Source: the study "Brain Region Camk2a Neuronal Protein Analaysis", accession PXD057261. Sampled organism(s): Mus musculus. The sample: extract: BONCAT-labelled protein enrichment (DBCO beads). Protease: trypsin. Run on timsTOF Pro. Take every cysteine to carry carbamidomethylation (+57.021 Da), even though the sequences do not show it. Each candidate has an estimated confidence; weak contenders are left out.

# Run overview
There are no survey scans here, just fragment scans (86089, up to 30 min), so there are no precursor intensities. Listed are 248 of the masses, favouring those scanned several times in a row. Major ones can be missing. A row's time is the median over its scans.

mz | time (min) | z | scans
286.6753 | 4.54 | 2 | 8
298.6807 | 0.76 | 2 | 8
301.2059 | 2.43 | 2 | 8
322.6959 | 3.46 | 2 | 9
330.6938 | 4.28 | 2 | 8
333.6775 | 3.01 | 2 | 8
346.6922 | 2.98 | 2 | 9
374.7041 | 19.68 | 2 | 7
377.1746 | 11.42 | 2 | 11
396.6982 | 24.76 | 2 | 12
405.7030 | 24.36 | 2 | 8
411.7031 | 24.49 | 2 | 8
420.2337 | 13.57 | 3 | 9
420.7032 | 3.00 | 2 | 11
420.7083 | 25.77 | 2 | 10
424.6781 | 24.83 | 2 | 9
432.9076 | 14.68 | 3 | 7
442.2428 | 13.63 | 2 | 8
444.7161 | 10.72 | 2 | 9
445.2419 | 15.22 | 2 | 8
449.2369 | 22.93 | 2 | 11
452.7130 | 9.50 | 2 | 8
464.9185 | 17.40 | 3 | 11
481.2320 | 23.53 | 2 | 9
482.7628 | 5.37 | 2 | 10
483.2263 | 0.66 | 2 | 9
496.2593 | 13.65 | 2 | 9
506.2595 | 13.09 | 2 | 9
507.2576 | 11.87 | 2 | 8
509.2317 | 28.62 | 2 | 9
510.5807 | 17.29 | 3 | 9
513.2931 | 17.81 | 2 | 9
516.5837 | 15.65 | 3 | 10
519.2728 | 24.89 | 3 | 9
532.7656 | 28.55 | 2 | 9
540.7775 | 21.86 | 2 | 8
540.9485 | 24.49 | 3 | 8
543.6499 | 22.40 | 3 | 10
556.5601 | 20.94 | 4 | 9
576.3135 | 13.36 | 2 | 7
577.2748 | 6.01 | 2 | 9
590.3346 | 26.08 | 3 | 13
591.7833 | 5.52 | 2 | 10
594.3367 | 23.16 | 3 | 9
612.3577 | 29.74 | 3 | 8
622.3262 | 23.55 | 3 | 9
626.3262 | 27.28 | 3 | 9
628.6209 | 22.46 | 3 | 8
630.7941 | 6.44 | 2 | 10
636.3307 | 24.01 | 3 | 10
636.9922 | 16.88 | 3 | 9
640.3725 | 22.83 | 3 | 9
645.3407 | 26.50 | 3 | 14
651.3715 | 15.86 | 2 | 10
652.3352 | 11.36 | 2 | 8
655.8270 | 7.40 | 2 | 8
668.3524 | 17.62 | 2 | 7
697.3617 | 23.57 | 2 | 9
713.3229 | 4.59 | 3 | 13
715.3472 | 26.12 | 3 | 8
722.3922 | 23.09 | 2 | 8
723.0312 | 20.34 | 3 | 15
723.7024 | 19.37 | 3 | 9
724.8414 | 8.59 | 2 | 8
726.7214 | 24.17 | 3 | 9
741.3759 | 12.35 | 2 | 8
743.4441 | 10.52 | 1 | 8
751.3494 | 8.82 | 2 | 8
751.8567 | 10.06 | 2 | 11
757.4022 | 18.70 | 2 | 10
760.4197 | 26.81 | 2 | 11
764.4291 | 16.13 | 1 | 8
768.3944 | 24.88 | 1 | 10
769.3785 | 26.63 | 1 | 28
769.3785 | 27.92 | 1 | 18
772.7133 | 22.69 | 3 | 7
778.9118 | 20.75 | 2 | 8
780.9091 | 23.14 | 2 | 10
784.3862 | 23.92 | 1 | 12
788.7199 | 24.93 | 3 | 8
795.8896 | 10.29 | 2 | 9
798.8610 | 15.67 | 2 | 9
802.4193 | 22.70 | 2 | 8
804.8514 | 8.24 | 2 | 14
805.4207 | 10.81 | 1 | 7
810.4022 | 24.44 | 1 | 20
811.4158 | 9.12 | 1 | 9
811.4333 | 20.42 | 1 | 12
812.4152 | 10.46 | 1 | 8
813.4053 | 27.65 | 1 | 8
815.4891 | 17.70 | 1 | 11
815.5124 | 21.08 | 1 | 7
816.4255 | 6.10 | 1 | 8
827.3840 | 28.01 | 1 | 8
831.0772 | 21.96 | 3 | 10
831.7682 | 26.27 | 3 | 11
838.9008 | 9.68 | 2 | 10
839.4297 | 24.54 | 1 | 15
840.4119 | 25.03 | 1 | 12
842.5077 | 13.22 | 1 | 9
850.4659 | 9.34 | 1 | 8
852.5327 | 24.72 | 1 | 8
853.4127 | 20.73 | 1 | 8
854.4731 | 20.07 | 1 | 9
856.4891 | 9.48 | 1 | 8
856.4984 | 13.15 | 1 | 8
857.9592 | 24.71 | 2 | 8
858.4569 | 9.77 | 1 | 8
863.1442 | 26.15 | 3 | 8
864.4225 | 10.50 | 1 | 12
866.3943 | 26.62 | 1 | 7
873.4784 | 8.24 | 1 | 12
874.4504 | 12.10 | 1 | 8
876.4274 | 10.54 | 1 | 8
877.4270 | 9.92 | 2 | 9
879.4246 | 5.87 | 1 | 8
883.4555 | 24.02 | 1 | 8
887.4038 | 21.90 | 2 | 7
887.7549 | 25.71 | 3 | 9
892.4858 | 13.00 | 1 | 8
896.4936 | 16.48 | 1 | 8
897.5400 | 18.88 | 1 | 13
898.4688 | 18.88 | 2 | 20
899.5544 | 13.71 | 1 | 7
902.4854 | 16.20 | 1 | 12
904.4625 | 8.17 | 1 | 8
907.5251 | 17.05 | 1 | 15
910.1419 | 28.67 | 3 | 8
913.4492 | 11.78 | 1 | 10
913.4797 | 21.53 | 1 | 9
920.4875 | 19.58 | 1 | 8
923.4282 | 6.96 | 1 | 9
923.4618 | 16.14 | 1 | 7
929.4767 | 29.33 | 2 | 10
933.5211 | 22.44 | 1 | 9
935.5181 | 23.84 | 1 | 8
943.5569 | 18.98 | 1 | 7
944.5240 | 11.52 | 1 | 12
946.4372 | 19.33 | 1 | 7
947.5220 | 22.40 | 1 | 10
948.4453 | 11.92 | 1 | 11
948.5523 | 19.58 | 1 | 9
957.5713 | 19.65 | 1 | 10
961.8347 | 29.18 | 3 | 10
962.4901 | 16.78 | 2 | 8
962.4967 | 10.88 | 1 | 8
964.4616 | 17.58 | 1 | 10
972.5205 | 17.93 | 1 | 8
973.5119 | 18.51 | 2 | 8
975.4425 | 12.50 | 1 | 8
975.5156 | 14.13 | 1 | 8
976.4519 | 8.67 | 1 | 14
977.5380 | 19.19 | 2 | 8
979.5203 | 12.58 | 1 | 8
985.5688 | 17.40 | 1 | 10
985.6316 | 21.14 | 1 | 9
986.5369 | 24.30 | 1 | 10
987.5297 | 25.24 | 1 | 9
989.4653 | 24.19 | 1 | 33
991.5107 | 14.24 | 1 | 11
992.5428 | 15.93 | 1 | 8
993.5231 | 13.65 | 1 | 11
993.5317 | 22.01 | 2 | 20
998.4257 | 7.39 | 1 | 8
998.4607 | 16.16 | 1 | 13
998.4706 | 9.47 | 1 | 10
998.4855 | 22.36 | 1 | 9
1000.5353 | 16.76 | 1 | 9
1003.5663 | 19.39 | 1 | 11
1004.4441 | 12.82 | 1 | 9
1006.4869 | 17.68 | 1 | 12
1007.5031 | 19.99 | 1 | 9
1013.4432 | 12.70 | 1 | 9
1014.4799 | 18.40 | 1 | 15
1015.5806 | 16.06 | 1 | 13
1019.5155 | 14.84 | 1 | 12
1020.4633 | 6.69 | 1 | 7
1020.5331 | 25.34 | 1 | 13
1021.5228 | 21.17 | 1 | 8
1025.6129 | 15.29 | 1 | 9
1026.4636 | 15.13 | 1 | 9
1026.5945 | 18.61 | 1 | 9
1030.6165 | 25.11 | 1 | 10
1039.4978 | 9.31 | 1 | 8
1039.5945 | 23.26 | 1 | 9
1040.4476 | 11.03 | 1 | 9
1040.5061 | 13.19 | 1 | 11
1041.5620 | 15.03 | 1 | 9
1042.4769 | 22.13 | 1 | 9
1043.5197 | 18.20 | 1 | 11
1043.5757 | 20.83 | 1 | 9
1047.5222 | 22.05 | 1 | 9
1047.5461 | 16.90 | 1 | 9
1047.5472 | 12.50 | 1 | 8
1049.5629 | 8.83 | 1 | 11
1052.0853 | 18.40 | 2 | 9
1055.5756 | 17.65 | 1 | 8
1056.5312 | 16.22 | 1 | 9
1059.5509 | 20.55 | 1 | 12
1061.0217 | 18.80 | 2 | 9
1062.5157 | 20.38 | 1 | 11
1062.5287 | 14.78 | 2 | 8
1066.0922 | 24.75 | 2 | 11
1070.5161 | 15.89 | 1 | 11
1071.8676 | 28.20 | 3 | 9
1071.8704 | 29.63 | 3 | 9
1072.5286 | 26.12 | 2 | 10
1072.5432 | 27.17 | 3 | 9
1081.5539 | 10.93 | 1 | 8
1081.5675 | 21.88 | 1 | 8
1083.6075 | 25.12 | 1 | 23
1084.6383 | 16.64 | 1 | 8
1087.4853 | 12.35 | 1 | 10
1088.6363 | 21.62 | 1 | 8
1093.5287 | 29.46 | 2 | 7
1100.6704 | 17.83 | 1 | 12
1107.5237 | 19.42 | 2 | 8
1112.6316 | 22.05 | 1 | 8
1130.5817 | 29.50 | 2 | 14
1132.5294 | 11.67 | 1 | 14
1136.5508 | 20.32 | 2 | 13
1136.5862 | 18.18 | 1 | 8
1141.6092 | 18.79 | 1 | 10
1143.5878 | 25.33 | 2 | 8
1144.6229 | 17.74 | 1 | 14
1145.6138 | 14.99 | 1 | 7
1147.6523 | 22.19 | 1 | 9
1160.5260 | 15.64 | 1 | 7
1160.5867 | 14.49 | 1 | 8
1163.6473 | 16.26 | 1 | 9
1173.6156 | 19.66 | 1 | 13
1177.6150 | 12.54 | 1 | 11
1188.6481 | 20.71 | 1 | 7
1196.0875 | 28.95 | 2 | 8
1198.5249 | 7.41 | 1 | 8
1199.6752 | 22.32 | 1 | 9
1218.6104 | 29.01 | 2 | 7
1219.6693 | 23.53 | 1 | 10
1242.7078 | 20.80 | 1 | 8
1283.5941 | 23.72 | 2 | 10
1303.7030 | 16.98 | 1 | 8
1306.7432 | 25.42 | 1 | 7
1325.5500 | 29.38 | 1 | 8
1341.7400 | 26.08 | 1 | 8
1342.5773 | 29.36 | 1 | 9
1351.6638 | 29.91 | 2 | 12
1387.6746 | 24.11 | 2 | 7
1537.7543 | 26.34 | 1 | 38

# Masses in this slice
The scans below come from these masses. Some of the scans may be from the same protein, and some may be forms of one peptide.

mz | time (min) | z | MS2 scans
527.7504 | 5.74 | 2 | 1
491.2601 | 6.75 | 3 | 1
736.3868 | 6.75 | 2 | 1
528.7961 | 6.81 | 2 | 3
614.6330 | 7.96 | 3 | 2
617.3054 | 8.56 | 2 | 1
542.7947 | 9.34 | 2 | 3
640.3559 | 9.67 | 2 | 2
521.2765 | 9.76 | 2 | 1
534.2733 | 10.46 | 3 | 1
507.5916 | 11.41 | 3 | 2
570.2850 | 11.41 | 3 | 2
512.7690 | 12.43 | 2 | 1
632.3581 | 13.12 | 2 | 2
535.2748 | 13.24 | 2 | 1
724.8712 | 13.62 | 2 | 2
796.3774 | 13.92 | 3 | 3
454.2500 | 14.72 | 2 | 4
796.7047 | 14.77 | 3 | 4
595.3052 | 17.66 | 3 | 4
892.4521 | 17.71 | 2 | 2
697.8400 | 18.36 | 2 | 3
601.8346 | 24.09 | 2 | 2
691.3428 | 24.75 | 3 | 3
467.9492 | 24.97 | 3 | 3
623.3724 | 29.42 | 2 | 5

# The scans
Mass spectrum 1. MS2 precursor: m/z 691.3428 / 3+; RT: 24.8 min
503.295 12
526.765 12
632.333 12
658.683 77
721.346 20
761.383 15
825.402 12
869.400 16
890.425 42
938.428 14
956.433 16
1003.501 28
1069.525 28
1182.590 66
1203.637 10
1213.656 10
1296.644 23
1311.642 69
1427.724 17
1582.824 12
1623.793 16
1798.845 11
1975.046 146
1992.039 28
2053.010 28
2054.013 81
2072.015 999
Possible peptides: {"RRFS(ph)IESLLEEETQVR": "outside chance, 35%"}
Labelled peaks: parent 2072.015, parent-98^3 658.683, b10 1311.642, b9 1182.590, y7 890.425, y8 1003.501, b8 1069.525, y12-18 1427.724, b7 956.433, b6 869.400, y6 761.383, b7-18 938.428, y5 632.333, y4 503.295, b14 1798.845, b10-98 1213.656, y10 1203.637

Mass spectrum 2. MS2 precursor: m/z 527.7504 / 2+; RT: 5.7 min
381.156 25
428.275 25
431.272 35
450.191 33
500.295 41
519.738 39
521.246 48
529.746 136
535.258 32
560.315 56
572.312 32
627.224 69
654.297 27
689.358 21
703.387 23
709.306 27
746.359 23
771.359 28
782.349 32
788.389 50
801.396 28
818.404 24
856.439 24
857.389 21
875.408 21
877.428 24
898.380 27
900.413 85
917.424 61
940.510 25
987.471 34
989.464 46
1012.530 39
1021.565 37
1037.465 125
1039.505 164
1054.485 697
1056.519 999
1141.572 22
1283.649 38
Possible peptides: {"HENMDRPR": "probable, 90%"}
Labelled peaks: y7-17 900.413, b5 627.224, y7 917.424, y6 788.389, y6-17 771.359, y3 428.275, b3 381.156

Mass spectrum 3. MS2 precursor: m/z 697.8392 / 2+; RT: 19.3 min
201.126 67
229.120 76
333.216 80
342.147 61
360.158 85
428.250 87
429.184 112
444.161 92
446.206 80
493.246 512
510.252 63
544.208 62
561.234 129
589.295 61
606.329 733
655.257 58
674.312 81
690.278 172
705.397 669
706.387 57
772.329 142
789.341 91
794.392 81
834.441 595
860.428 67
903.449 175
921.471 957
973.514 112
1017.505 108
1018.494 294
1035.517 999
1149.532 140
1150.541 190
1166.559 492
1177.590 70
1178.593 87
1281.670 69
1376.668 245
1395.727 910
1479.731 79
Possible peptides: {"DLMNSEVICSVK": "secure, 99%"}
Labelled peaks: y9 1035.517, y8 921.471, y5 606.329, y6 705.397, y7 834.441, y4 493.246, y10 1166.559, y9-17 1018.494, y10-17 13C 1150.541, b6 690.278, b7-17 772.329, y10-17 1149.532, b5 561.234, y9-18 1017.505, b7 789.341, b3 360.158, LMNS internal 446.206, y3 333.216, b2 229.120, a2 201.126, b5-17 544.208, b3-18 342.147, y5-17 589.295

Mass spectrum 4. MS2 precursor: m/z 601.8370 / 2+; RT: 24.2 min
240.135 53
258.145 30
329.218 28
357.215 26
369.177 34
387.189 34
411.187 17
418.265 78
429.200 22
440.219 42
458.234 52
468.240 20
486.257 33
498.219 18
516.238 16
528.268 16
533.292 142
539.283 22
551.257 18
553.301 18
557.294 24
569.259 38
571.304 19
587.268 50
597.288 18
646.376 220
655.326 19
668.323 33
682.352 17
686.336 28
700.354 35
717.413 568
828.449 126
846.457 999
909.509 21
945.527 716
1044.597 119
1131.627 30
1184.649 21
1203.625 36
Possible peptides: {"ASVVEALDSALK": "secure, 99%"}
Labelled peaks: y8 846.457, y9 945.527, y7 717.413, y6 646.376, y5 533.292, y8-18 828.449, y10 1044.597, y4 418.265, b3-18 240.135, ALDS internal 387.189, b5 486.257, y11 1131.627, b3 258.145, a4 329.218, b4 357.215, b6 557.294, EALD internal 429.200, b6-18 539.283, b5-18 468.240

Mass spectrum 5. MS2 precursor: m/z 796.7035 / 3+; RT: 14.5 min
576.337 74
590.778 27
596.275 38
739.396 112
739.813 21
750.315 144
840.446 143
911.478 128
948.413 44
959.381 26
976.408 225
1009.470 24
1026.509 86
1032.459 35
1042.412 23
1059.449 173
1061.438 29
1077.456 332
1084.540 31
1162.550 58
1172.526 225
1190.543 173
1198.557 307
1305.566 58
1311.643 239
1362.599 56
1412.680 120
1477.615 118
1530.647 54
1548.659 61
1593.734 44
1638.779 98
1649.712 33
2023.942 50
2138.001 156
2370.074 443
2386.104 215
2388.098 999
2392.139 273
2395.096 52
Possible peptides: {"SYNDRNPETLN(deam)GDATYSSLAAK": "secure, 99%"}
Labelled peaks: parent 2388.098, b9 1077.456, y12 1198.557, y13 1311.643, b8 976.408, b10-18 1172.526, b10 1190.543, b9-18 1059.449, y20 2138.001, b6 750.315, y8 840.446, y9 911.478, y14 1412.680, b13 1477.615, y7 739.396, y16 1638.779, y10 1026.509, y6 576.337, b14 1548.659, a10 1162.550, b11 1305.566, b12 1362.599, b14-18 1530.647, y19 2023.942, a8 948.413, b15 1649.712, y12-18^2 590.778, b8-17 959.381, y10-17 1009.470

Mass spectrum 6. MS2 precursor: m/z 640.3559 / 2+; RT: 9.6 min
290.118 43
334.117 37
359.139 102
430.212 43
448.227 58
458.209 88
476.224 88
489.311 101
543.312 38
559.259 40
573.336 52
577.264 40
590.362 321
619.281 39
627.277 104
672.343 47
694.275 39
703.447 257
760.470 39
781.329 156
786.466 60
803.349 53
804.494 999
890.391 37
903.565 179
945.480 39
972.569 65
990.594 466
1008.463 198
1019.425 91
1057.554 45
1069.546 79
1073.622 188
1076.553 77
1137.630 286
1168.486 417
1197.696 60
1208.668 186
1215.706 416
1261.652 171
Possible peptides: {"AAM(ox)SVTLTSVKR": "secure, 99%"}
Labelled peaks: y7 804.494, y9 990.594, y5 590.362, y10 1137.630, y6 703.447, y11 1208.668, y8 903.565, b4-18 359.139, y4 489.311, b5-18 458.209, y5-17 573.336, b7-18 672.343, b3 290.118, b6 577.264, b6-18 559.259

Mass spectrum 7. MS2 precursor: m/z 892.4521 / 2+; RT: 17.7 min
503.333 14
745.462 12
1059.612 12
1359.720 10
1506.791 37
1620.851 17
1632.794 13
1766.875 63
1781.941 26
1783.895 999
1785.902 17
Possible peptides: {"YNFNADTNVELSLRK": "probable, 90%"}
Labelled peaks: parent 1783.895, y13 1506.791, y14 1620.851, y4 503.333, y6 745.462, y9 1059.612, y12 1359.720

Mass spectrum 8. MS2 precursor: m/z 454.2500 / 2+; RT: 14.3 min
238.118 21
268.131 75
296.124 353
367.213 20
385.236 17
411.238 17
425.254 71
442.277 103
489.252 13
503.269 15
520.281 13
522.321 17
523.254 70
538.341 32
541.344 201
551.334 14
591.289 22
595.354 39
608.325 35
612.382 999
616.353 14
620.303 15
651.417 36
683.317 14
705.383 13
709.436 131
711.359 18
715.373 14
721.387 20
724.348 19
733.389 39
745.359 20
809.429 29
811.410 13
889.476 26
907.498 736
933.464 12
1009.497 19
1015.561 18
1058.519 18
Possible peptides: {"S(-h2o)EPAVGPLR": "uncertain, 55%", "SE(-h2o)PAVGPLR": "outside chance, 30%"}
Labelled peaks (first sequence): y6 612.382, parent 907.498, b3 296.124, y5 541.344, y7 709.436, y4 442.277, a3 268.131, y4-17 425.254, b6 523.254, b8 733.389, y6-17 595.354, b7 620.303, b8-18 715.373

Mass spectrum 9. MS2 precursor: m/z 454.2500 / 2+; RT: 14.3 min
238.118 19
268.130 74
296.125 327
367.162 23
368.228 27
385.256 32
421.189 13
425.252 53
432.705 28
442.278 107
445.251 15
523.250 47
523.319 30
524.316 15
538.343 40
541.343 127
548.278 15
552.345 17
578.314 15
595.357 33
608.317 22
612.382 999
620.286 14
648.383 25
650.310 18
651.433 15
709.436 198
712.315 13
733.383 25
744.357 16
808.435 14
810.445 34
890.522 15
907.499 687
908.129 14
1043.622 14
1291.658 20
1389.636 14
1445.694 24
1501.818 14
Possible peptides: {"S(-h2o)EPAVGPLR": "uncertain, 55%", "SE(-h2o)PAVGPLR": "outside chance, 30%"}
Labelled peaks (first sequence): y6 612.382, parent 907.499, b3 296.125, y7 709.436, y5 541.343, y4 442.278, a3 268.130, y4-17 425.252, b6 523.250, y6-17 595.357, y3 385.256, y3-17 368.228, b8 733.383, b4 367.162, parent-18^2 445.251, y5-17 524.316

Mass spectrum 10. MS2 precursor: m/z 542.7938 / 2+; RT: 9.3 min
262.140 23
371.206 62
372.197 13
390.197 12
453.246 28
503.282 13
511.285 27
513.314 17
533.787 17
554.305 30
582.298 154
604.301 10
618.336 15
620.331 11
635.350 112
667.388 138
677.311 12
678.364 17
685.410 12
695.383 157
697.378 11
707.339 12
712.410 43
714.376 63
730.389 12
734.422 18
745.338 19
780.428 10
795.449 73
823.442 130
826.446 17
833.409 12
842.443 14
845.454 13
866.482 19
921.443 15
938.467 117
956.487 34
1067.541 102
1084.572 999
Possible peptides: {"(fo)-SVRPNLQDK": "favoured, 80%"}
Labelled peaks: parent 1084.572, b6 695.383, b5 582.298, a6 667.388, b7 823.442, b8 938.467, a7 795.449, y6 714.376, b3 371.206, a5 554.305, PNLQ internal 453.246, y2 262.140, b6-17 678.364, parent-18^2 533.787, b8-17 921.443, y4 503.282, y3 390.197

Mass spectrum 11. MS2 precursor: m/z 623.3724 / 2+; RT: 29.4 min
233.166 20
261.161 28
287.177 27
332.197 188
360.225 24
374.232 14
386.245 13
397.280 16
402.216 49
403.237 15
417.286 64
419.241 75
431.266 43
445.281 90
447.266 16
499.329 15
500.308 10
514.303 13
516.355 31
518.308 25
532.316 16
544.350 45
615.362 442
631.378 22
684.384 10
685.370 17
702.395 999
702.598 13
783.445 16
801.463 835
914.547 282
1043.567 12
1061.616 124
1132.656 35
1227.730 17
Possible peptides: {"LAFLVSPVPFR": "secure, 99%"}
Labelled peaks: y6 702.395, y7 801.463, y5 615.362, y8 914.547, b3 332.197, y9 1061.616, b4 445.281, y3 419.241, a4 417.286, y3-17 402.216, b5 544.350, AFLV internal 431.266, y10 1132.656, a5 516.355, FL internal 261.161, y4 518.308, b6 631.378, FL-28 internal 233.166, y6-17 685.370, y7-18 783.445, y6-18 684.384

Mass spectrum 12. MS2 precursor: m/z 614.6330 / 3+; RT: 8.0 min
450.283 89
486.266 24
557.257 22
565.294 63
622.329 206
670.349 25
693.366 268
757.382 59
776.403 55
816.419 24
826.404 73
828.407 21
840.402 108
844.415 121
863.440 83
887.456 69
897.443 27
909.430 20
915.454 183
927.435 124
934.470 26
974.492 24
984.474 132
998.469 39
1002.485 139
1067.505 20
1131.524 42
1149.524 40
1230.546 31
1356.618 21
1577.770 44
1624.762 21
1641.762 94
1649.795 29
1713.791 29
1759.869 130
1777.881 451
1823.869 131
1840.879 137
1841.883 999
Possible peptides: {"SLERPSSSASM(ox)AGDFRK": "secure, 99%"}
Labelled peaks: parent 1841.883, y6 693.366, y5 622.329, b9 915.454, b10 1002.485, b10-18 984.474, y8 927.435, b8 844.415, y7 840.402, y15 1641.762, y3 450.283, y8-64 863.440, b8-18 826.404, a9 887.456, b7 757.382, y7-64 776.403, y15-64 1577.770, b11 1149.524, y9 998.469, b9-18 897.443, y9-64 934.470, b6 670.349, a8 816.419, b4 486.266, a10 974.492, y13 1356.618, y8-18 909.430

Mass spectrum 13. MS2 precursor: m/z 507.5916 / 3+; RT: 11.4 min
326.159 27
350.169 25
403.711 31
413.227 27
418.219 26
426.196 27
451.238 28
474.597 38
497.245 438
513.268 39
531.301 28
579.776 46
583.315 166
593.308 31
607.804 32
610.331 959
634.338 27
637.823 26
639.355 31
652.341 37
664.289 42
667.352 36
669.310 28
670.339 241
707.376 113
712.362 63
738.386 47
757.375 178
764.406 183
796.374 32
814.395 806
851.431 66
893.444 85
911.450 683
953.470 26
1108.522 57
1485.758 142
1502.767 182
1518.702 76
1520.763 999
Possible peptides: {"PGRADLPGSSSTFTK": "secure, 99%"}
Labelled peaks: parent 1520.763, b6 610.331, y8 814.395, y9 911.450, b5 497.245, y6 670.339, b8 764.406, y7 757.375, y5 583.315, b7 707.376, y9-18 893.444, b9 851.431, y14^2 712.362, b12-18 1108.522, y6-18 652.341, y8-18 796.374, b6-17 593.308, TFT internal 350.169

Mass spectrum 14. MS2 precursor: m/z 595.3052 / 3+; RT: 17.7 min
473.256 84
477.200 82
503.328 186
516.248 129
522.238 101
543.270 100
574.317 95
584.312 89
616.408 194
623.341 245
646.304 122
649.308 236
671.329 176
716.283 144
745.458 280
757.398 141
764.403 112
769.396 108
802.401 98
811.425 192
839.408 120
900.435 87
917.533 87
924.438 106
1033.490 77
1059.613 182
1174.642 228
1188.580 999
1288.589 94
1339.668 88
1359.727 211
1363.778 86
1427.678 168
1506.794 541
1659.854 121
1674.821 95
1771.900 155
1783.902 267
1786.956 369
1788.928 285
The same neutral mass as scan 7, in a different charge state and at about the same time. The peaks in common include that scan's y4, y6, y9, y12 and y13.
Possible peptides: {"YNFNADTNVELSLRK": "secure, 99%"}
Labelled peaks: y13 1506.794, y6 745.458, parent 1783.902, y11^2 623.341, y10 1174.642, y12 1359.727, y5 616.408, y4 503.328, y9 1059.613, y14-17^2 802.401

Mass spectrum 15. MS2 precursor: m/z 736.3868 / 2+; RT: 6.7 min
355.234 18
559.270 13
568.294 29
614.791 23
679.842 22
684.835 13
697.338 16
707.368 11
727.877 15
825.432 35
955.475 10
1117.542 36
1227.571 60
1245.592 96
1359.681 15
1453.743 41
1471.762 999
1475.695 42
Possible peptides: {"ILQYEKEQQHR": "secure, 99%"}
Labelled peaks: parent 1471.762, y9 1245.592, y9-18 1227.571, y8 1117.542, y6 825.432, y4 568.294, y9-17^2 614.791, y10^2 679.842, b3 355.234, y5 697.338, parent-17^2 727.877, y8^2 559.270

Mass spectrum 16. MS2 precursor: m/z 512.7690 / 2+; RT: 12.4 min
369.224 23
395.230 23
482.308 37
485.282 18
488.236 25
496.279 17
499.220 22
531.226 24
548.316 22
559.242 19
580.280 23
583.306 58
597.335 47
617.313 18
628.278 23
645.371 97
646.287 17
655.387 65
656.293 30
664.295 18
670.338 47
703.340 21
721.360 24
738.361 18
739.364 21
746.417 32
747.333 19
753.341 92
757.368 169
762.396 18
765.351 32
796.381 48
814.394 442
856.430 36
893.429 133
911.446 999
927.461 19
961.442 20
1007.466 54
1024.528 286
Relative to scan 13, this peptide measures about 496.23 Da lighter. Recurring here: scan 13's y5, y6, y7, y8 and y9.
Possible peptides: {"LPGSSSTFTK": "secure, 99%"}
Labelled peaks: y9 911.446, y8 814.394, parent 1024.528, y7 757.368, y9-18 893.429, y5 583.306, y8-18 796.381, y6 670.338, y3 395.230, y7-18 739.364, y4 496.279

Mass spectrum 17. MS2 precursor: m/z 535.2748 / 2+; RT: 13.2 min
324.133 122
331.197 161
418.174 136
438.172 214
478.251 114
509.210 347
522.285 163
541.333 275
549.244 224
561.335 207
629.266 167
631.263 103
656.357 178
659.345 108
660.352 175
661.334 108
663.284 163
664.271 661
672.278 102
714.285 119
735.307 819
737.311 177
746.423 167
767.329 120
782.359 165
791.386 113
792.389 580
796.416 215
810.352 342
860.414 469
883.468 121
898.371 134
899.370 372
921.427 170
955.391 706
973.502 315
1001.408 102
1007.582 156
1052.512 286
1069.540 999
Possible peptides: {"(fo)-SAHNAPGFLK": "uncertain, 40%", "S(fo)AHNAPGFLK": "outside chance, 30%"}
Labelled peaks (first sequence): parent 1069.540, b5 509.210, b8 810.352, b4 438.172, y5 561.335, y7 746.423, a8 782.359, b7 663.284, b3 324.133, y8 883.468

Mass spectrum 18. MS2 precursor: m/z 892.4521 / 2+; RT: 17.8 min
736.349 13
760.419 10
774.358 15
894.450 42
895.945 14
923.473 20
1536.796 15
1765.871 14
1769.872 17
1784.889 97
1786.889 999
Possible peptides: {"YNFNADTNVELSLRK": "uncertain, 60%"}
Labelled peaks: -

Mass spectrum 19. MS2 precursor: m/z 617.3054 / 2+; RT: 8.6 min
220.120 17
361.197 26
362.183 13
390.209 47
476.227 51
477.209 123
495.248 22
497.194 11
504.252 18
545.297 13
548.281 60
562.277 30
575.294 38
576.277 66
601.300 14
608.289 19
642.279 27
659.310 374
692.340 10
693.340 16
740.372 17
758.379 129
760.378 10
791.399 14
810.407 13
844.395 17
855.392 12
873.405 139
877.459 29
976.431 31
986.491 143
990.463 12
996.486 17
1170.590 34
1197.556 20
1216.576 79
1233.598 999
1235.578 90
Possible peptides: unknown

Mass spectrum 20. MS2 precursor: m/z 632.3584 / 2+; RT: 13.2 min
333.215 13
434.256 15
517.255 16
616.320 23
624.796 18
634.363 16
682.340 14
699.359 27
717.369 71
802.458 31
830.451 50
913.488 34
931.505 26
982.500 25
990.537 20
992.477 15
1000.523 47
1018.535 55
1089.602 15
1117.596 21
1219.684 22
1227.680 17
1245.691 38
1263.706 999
Possible peptides: {"RAAMSVTLTSVK": "secure, 99%"}
Labelled peaks: parent 1263.706, b7 717.369, b10 1018.535, b8 830.451, b10-18 1000.523, b9-18 913.488, a8 802.458, b7-18 699.359, b9 931.505, b6 616.320, b11 1117.596, a10 990.537, b5 517.255, y4 434.256, y11-18 1089.602, y3 333.215

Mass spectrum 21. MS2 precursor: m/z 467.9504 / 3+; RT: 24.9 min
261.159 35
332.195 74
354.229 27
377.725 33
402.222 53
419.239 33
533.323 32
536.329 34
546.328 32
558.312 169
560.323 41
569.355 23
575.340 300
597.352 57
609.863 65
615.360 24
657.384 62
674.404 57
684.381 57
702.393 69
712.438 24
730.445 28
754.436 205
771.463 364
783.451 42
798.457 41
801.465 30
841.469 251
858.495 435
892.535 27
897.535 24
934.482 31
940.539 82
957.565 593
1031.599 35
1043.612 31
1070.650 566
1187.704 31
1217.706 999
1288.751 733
Against scan 11, this peptide measures about 156.10 Da heavier. Recurring here: that scan's b3. Shifted by that mass: that scan's y3 to 575.340 (y4 here), y4 to 674.404 (y5 here), y5 to 771.463 (y6 here), y6 to 858.495 (y7 here), y7 to 957.565 (y8 here).
Possible peptides: {"LAFLVSPVPFRR": "secure, 99%"}
Labelled peaks: y10 1217.706, y11 1288.751, y8 957.565, y9 1070.650, y7 858.495, y6 771.463, y4 575.340, y7-17 841.469, y6-17 754.436, y4-17 558.312, y8-17 940.539, b3 332.195, y5-17 657.384, PVPFR internal 597.352, y5 674.404, FL internal 261.159, y6-17^2 377.725

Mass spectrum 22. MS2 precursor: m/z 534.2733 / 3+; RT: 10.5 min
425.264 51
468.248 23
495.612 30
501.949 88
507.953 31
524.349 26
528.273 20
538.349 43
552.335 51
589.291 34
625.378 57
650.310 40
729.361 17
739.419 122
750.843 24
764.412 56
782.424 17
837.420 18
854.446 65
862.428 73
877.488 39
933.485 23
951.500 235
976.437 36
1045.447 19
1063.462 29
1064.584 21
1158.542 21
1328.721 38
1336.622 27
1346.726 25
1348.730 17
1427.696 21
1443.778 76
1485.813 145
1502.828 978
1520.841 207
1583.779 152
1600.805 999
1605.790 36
Possible peptides: {"RRGS(ph)LPDNSILHR": "favoured, 65%"}
Labelled peaks: parent 1600.805, y8 951.500, y6 739.419, y7 854.446, y5 625.378, b7-98 764.412, y3 425.264, b5-98 552.335, y4 538.349, b5 650.310, b12-98 1328.721, b8 976.437, b9 1063.462, y12-98 1346.726, y8-18 933.485, b10-18 1158.542, y9 1064.584, parent-18^3 528.273, b9-18 1045.447, y7-17 837.420, b6-18 729.361

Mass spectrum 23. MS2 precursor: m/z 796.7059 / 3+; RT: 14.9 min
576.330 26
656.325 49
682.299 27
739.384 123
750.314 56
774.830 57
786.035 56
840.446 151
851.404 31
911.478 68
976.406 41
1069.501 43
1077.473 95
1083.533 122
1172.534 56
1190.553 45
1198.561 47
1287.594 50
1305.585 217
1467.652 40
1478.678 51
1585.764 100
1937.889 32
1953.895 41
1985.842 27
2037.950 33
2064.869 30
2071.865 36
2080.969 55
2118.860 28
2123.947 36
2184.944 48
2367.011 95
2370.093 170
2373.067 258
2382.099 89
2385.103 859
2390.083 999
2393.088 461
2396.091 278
Same precursor as scan 5 and at about the same time. Recurring here: scan 5's b9, b10, b11, y6, y7, y8, y9 and y12.
Possible peptides: {"SYNDRNPETLN(deam)GDATYSSLAAK": "probable, 90%"}
Labelled peaks: b11 1305.585, y8 840.446, y7 739.384, y11 1083.533, b9 1077.473, y9 911.478, b14^2 774.830, b10-18 1172.534, b6 750.314, y13^2 656.325, y12 1198.561, b10 1190.553, y20^2 1069.501, b8 976.406, y6 576.330

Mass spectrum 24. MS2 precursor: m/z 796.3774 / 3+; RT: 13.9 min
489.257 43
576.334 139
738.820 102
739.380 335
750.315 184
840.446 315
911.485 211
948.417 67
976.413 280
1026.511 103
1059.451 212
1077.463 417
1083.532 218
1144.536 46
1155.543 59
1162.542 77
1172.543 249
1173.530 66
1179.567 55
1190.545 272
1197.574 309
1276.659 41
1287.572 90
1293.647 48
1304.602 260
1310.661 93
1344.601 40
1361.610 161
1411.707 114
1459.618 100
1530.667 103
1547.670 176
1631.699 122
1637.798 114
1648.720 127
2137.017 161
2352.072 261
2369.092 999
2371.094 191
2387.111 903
Against scan 5, this peptide measures about 0.98 Da lighter. Shared peaks include scan 5's b6, b8, b9, b10, y6, y8, y9 and y10. Shifted by that mass: that scan's b12 to 1361.610, b14 to 1547.670, b15 to 1648.720, y12 to 1197.574, y13 to 1310.661.
Possible peptides: {"SYNDRNPETLNGDATYSSLAAK": "secure, 99%"}
Labelled peaks: parent 2387.111, b9 1077.463, y8 840.446, y12 1197.574, b8 976.413, b10 1190.545, b10-18 1172.543, y11 1083.532, b9-18 1059.451, y9 911.485, b6 750.315, b14 1547.670, b12 1361.610, y20 2137.017, y6 576.334, b15 1648.720, b15-17 1631.699, y16 1637.798, y14 1411.707, y10 1026.511, b13^2 738.820, b13-17 1459.618, y13 1310.661, b11-17 1287.572, a10 1162.542, a8 948.417, y12-18 1179.567

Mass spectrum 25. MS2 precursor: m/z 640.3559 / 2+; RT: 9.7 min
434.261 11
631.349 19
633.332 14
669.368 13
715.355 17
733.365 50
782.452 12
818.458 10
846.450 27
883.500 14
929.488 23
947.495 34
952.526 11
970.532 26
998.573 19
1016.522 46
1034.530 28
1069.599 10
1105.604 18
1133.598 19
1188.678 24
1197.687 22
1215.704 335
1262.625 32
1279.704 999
Against scan 20, this peptide measures about 16.00 Da heavier. Recurring here: that scan's y4. Shifted by that mass: that scan's b7 to 733.365, b8 to 846.450, b9 to 947.495, b10 to 1034.530, b11 to 1133.598.
Possible peptides: {"RAAM(ox)SVTLTSVK": "probable, 90%"}
Labelled peaks: parent 1279.704, b7 733.365, b10-18 1016.522, b9 947.495, b10 1034.530, b8 846.450, b10-64 970.532, b9-18 929.488, b11 1133.598, parent-18^2 631.349, a11 1105.604, b7-18 715.355, b9-64 883.500, b7-64 669.368, b8-64 782.452, y4 434.261, a8 818.458, b11-64 1069.599

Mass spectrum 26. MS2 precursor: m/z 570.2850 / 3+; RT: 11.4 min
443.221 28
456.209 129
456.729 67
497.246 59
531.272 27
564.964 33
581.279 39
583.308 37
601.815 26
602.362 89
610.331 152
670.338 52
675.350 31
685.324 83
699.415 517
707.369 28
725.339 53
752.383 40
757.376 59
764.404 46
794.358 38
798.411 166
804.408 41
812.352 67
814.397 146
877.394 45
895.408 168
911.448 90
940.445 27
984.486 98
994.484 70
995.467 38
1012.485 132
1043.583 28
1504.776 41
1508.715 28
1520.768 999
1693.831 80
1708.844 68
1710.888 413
Against scan 13, this peptide measures about 188.08 Da heavier. The peaks in common include that scan's y5, y6, y7, y8 and y9. Moved by the same mass: scan 13's b5 to 685.324 (b7 here), b6 to 798.411 (b8 here).
Possible peptides: {"TSPGRADLPGSSSTFTK": "secure, 99%"}
Labelled peaks: y15 1520.768, b8 798.411, PGRADL internal 610.331, y8 814.397, y9 911.448, b7 685.324, parent 1708.844, PGRAD internal 497.246, y7 757.376, y6 670.338, y16^2 804.408, y15-17^2 752.383, y5 583.308, y13-17^2 675.350

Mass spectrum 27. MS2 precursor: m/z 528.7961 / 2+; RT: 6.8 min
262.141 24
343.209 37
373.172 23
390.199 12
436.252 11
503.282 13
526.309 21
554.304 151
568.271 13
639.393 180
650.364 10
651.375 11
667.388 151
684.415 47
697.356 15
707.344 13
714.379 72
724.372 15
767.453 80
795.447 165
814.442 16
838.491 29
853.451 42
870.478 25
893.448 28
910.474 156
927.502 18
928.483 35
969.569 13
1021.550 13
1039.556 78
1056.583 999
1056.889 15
Possible peptides: {"SVRPNLQDK": "secure, 99%"}
Labelled peaks: parent 1056.583, a6 639.393, b7 795.447, b8 910.474, b6 667.388, b5 554.304, a7 767.453, y6 714.379, y7-17 853.451, b3 343.209, b8-17 893.448, y7 870.478, y2 262.141, y3-17 373.172, a5 526.309, y6-17 697.356, y4 503.282, PNLQD internal 568.271, y3 390.199, b6-17 650.364

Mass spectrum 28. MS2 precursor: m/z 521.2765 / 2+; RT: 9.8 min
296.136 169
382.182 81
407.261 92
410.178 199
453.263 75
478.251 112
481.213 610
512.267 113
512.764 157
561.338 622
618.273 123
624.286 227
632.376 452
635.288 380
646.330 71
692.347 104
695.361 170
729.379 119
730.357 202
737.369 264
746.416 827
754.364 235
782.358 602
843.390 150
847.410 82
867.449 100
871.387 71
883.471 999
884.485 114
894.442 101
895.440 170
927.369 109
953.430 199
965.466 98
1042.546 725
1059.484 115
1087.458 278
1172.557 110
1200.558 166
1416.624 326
Possible peptides: {"SAHNAPGFLK": "secure, 99%"}
Labelled peaks: y8 883.471, y7 746.416, y5 561.338, b5 481.213, b8 782.358, y6 632.376, b7 635.288, a8 754.364, b4 410.178, b9 895.440, b3 296.136, parent-17^2 512.764, parent-18^2 512.267, a9 867.449, y3 407.261, a4 382.182

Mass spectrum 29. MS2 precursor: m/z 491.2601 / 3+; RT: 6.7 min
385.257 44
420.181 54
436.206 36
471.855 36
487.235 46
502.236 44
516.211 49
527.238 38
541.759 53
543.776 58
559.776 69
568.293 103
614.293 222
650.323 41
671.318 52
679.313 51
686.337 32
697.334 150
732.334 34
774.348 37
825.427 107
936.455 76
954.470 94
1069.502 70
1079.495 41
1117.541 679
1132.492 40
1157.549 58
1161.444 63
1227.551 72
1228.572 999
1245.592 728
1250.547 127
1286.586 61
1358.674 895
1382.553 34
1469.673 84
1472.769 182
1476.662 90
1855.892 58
The same neutral mass as scan 15, in a different charge state and at about the same time. Recurring here: that scan's y4, y5, y6, y8 and y9.
Possible peptides: {"ILQYEKEQQHR": "secure, 99%"}
Labelled peaks: y9-17 1228.572, y10 1358.674, y9 1245.592, y8 1117.541, y9-18^2 614.293, y5 697.334, y6 825.427, y4 568.293, y7 954.470, y7-18 936.455

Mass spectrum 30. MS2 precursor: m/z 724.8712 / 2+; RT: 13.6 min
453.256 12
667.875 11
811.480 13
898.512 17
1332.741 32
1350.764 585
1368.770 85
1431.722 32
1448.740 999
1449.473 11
Possible peptides: {"RVQS(ph)SPNLLAAGR": "uncertain, 55%"}
Labelled peaks: parent 1448.740, y9 898.512, y8 811.480, b4-98 453.256

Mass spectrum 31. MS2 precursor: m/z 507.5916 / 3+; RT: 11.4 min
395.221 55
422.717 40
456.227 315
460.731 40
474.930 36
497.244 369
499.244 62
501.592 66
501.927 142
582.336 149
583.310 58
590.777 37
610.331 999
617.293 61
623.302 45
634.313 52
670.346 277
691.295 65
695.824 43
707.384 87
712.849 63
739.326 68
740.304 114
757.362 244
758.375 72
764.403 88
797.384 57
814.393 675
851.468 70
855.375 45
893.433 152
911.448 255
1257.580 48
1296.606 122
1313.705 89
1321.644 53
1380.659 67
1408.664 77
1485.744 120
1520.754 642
Same precursor as scan 13 and at about the same time. The peaks in common include scan 13's b6, b7, b8, y5, y6, y7, y8 and y9.
Possible peptides: {"PGRADLPGSSSTFTK": "secure, 99%"}
Labelled peaks: b6 610.331, y8 814.393, b5 497.244, y9^2 456.227, y6 670.346, y9 911.448, y7 757.362, y9-18 893.433, a6 582.336, parent-17^3 501.927, b8 764.403, b7 707.384, parent-18^3 501.592, y5 583.310, b10-18^2 460.731

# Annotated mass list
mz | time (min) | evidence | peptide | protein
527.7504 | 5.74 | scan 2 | HENMDRPR | Sorbs2
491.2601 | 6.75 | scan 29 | ILQYEKEQQHR | Sorbs2
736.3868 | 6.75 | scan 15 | ILQYEKEQQHR | Sorbs2
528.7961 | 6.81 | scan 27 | SVRPNLQDK | Sorbs2
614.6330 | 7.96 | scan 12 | SLERPSSSASM(ox)AGDFRK | Sorbs2
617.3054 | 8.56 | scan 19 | not assigned | -
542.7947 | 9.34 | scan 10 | (fo)-SVRPNLQDK (uncertain) | Sorbs2, if the peptide is right
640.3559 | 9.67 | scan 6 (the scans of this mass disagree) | AAM(ox)SVTLTSVKR | Sorbs2
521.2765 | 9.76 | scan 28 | SAHNAPGFLK | Sorbs2
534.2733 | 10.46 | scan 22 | RRGS(ph)LPDNSILHR (uncertain) | Sorbs2, if the peptide is right
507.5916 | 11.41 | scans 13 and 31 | PGRADLPGSSSTFTK | Sorbs2
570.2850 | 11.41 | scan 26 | TSPGRADLPGSSSTFTK | Sorbs2
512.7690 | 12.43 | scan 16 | LPGSSSTFTK | Sorbs2
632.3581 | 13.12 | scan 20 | RAAMSVTLTSVK | Sorbs2
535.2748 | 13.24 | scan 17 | (fo)-SAHNAPGFLK (only a guess) | Sorbs2, if the peptide is right
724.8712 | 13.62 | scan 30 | RVQS(ph)SPNLLAAGR (uncertain) | Sorbs2, if the peptide is right
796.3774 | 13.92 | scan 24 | SYNDRNPETLNGDATYSSLAAK | Sorbs2
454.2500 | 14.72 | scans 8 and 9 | S(-h2o)EPAVGPLR (site uncertain) | Sorbs2
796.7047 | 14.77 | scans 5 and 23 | SYNDRNPETLN(deam)GDATYSSLAAK | Sorbs2
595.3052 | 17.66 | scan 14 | YNFNADTNVELSLRK | Sorbs2
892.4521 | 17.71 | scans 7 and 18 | YNFNADTNVELSLRK | Sorbs2
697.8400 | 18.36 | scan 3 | DLMNSEVICSVK | Sorbs2
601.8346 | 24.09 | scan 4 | ASVVEALDSALK | Sorbs2
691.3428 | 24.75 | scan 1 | RRFS(ph)IESLLEEETQVR (only a guess) | Sorbs2, if the peptide is right
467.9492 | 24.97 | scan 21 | LAFLVSPVPFRR | Sorbs2
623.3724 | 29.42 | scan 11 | LAFLVSPVPFR | Sorbs2

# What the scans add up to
- Scans 2, 3, 4, 5, 6, 7, 8, 9, 11, 12, 13, 14, 15, 16, 20, 21, 23, 24, 25, 26, 27, 28, 29 and 31: 17 peptides of Sorbin and SH3 domain-containing protein 2 (Sorbs2, Q3UTJ2). These scans cover residues 12-24, 47-68, 72-80, 319-335, 339-347, 357-373, 522-531, 543-554, 557-567, 758-765, 776-787, 804-815 and 1027-1041 of its 1180 residues. Scans 1, 10, 17, 18, 22 and 30 may belong here too.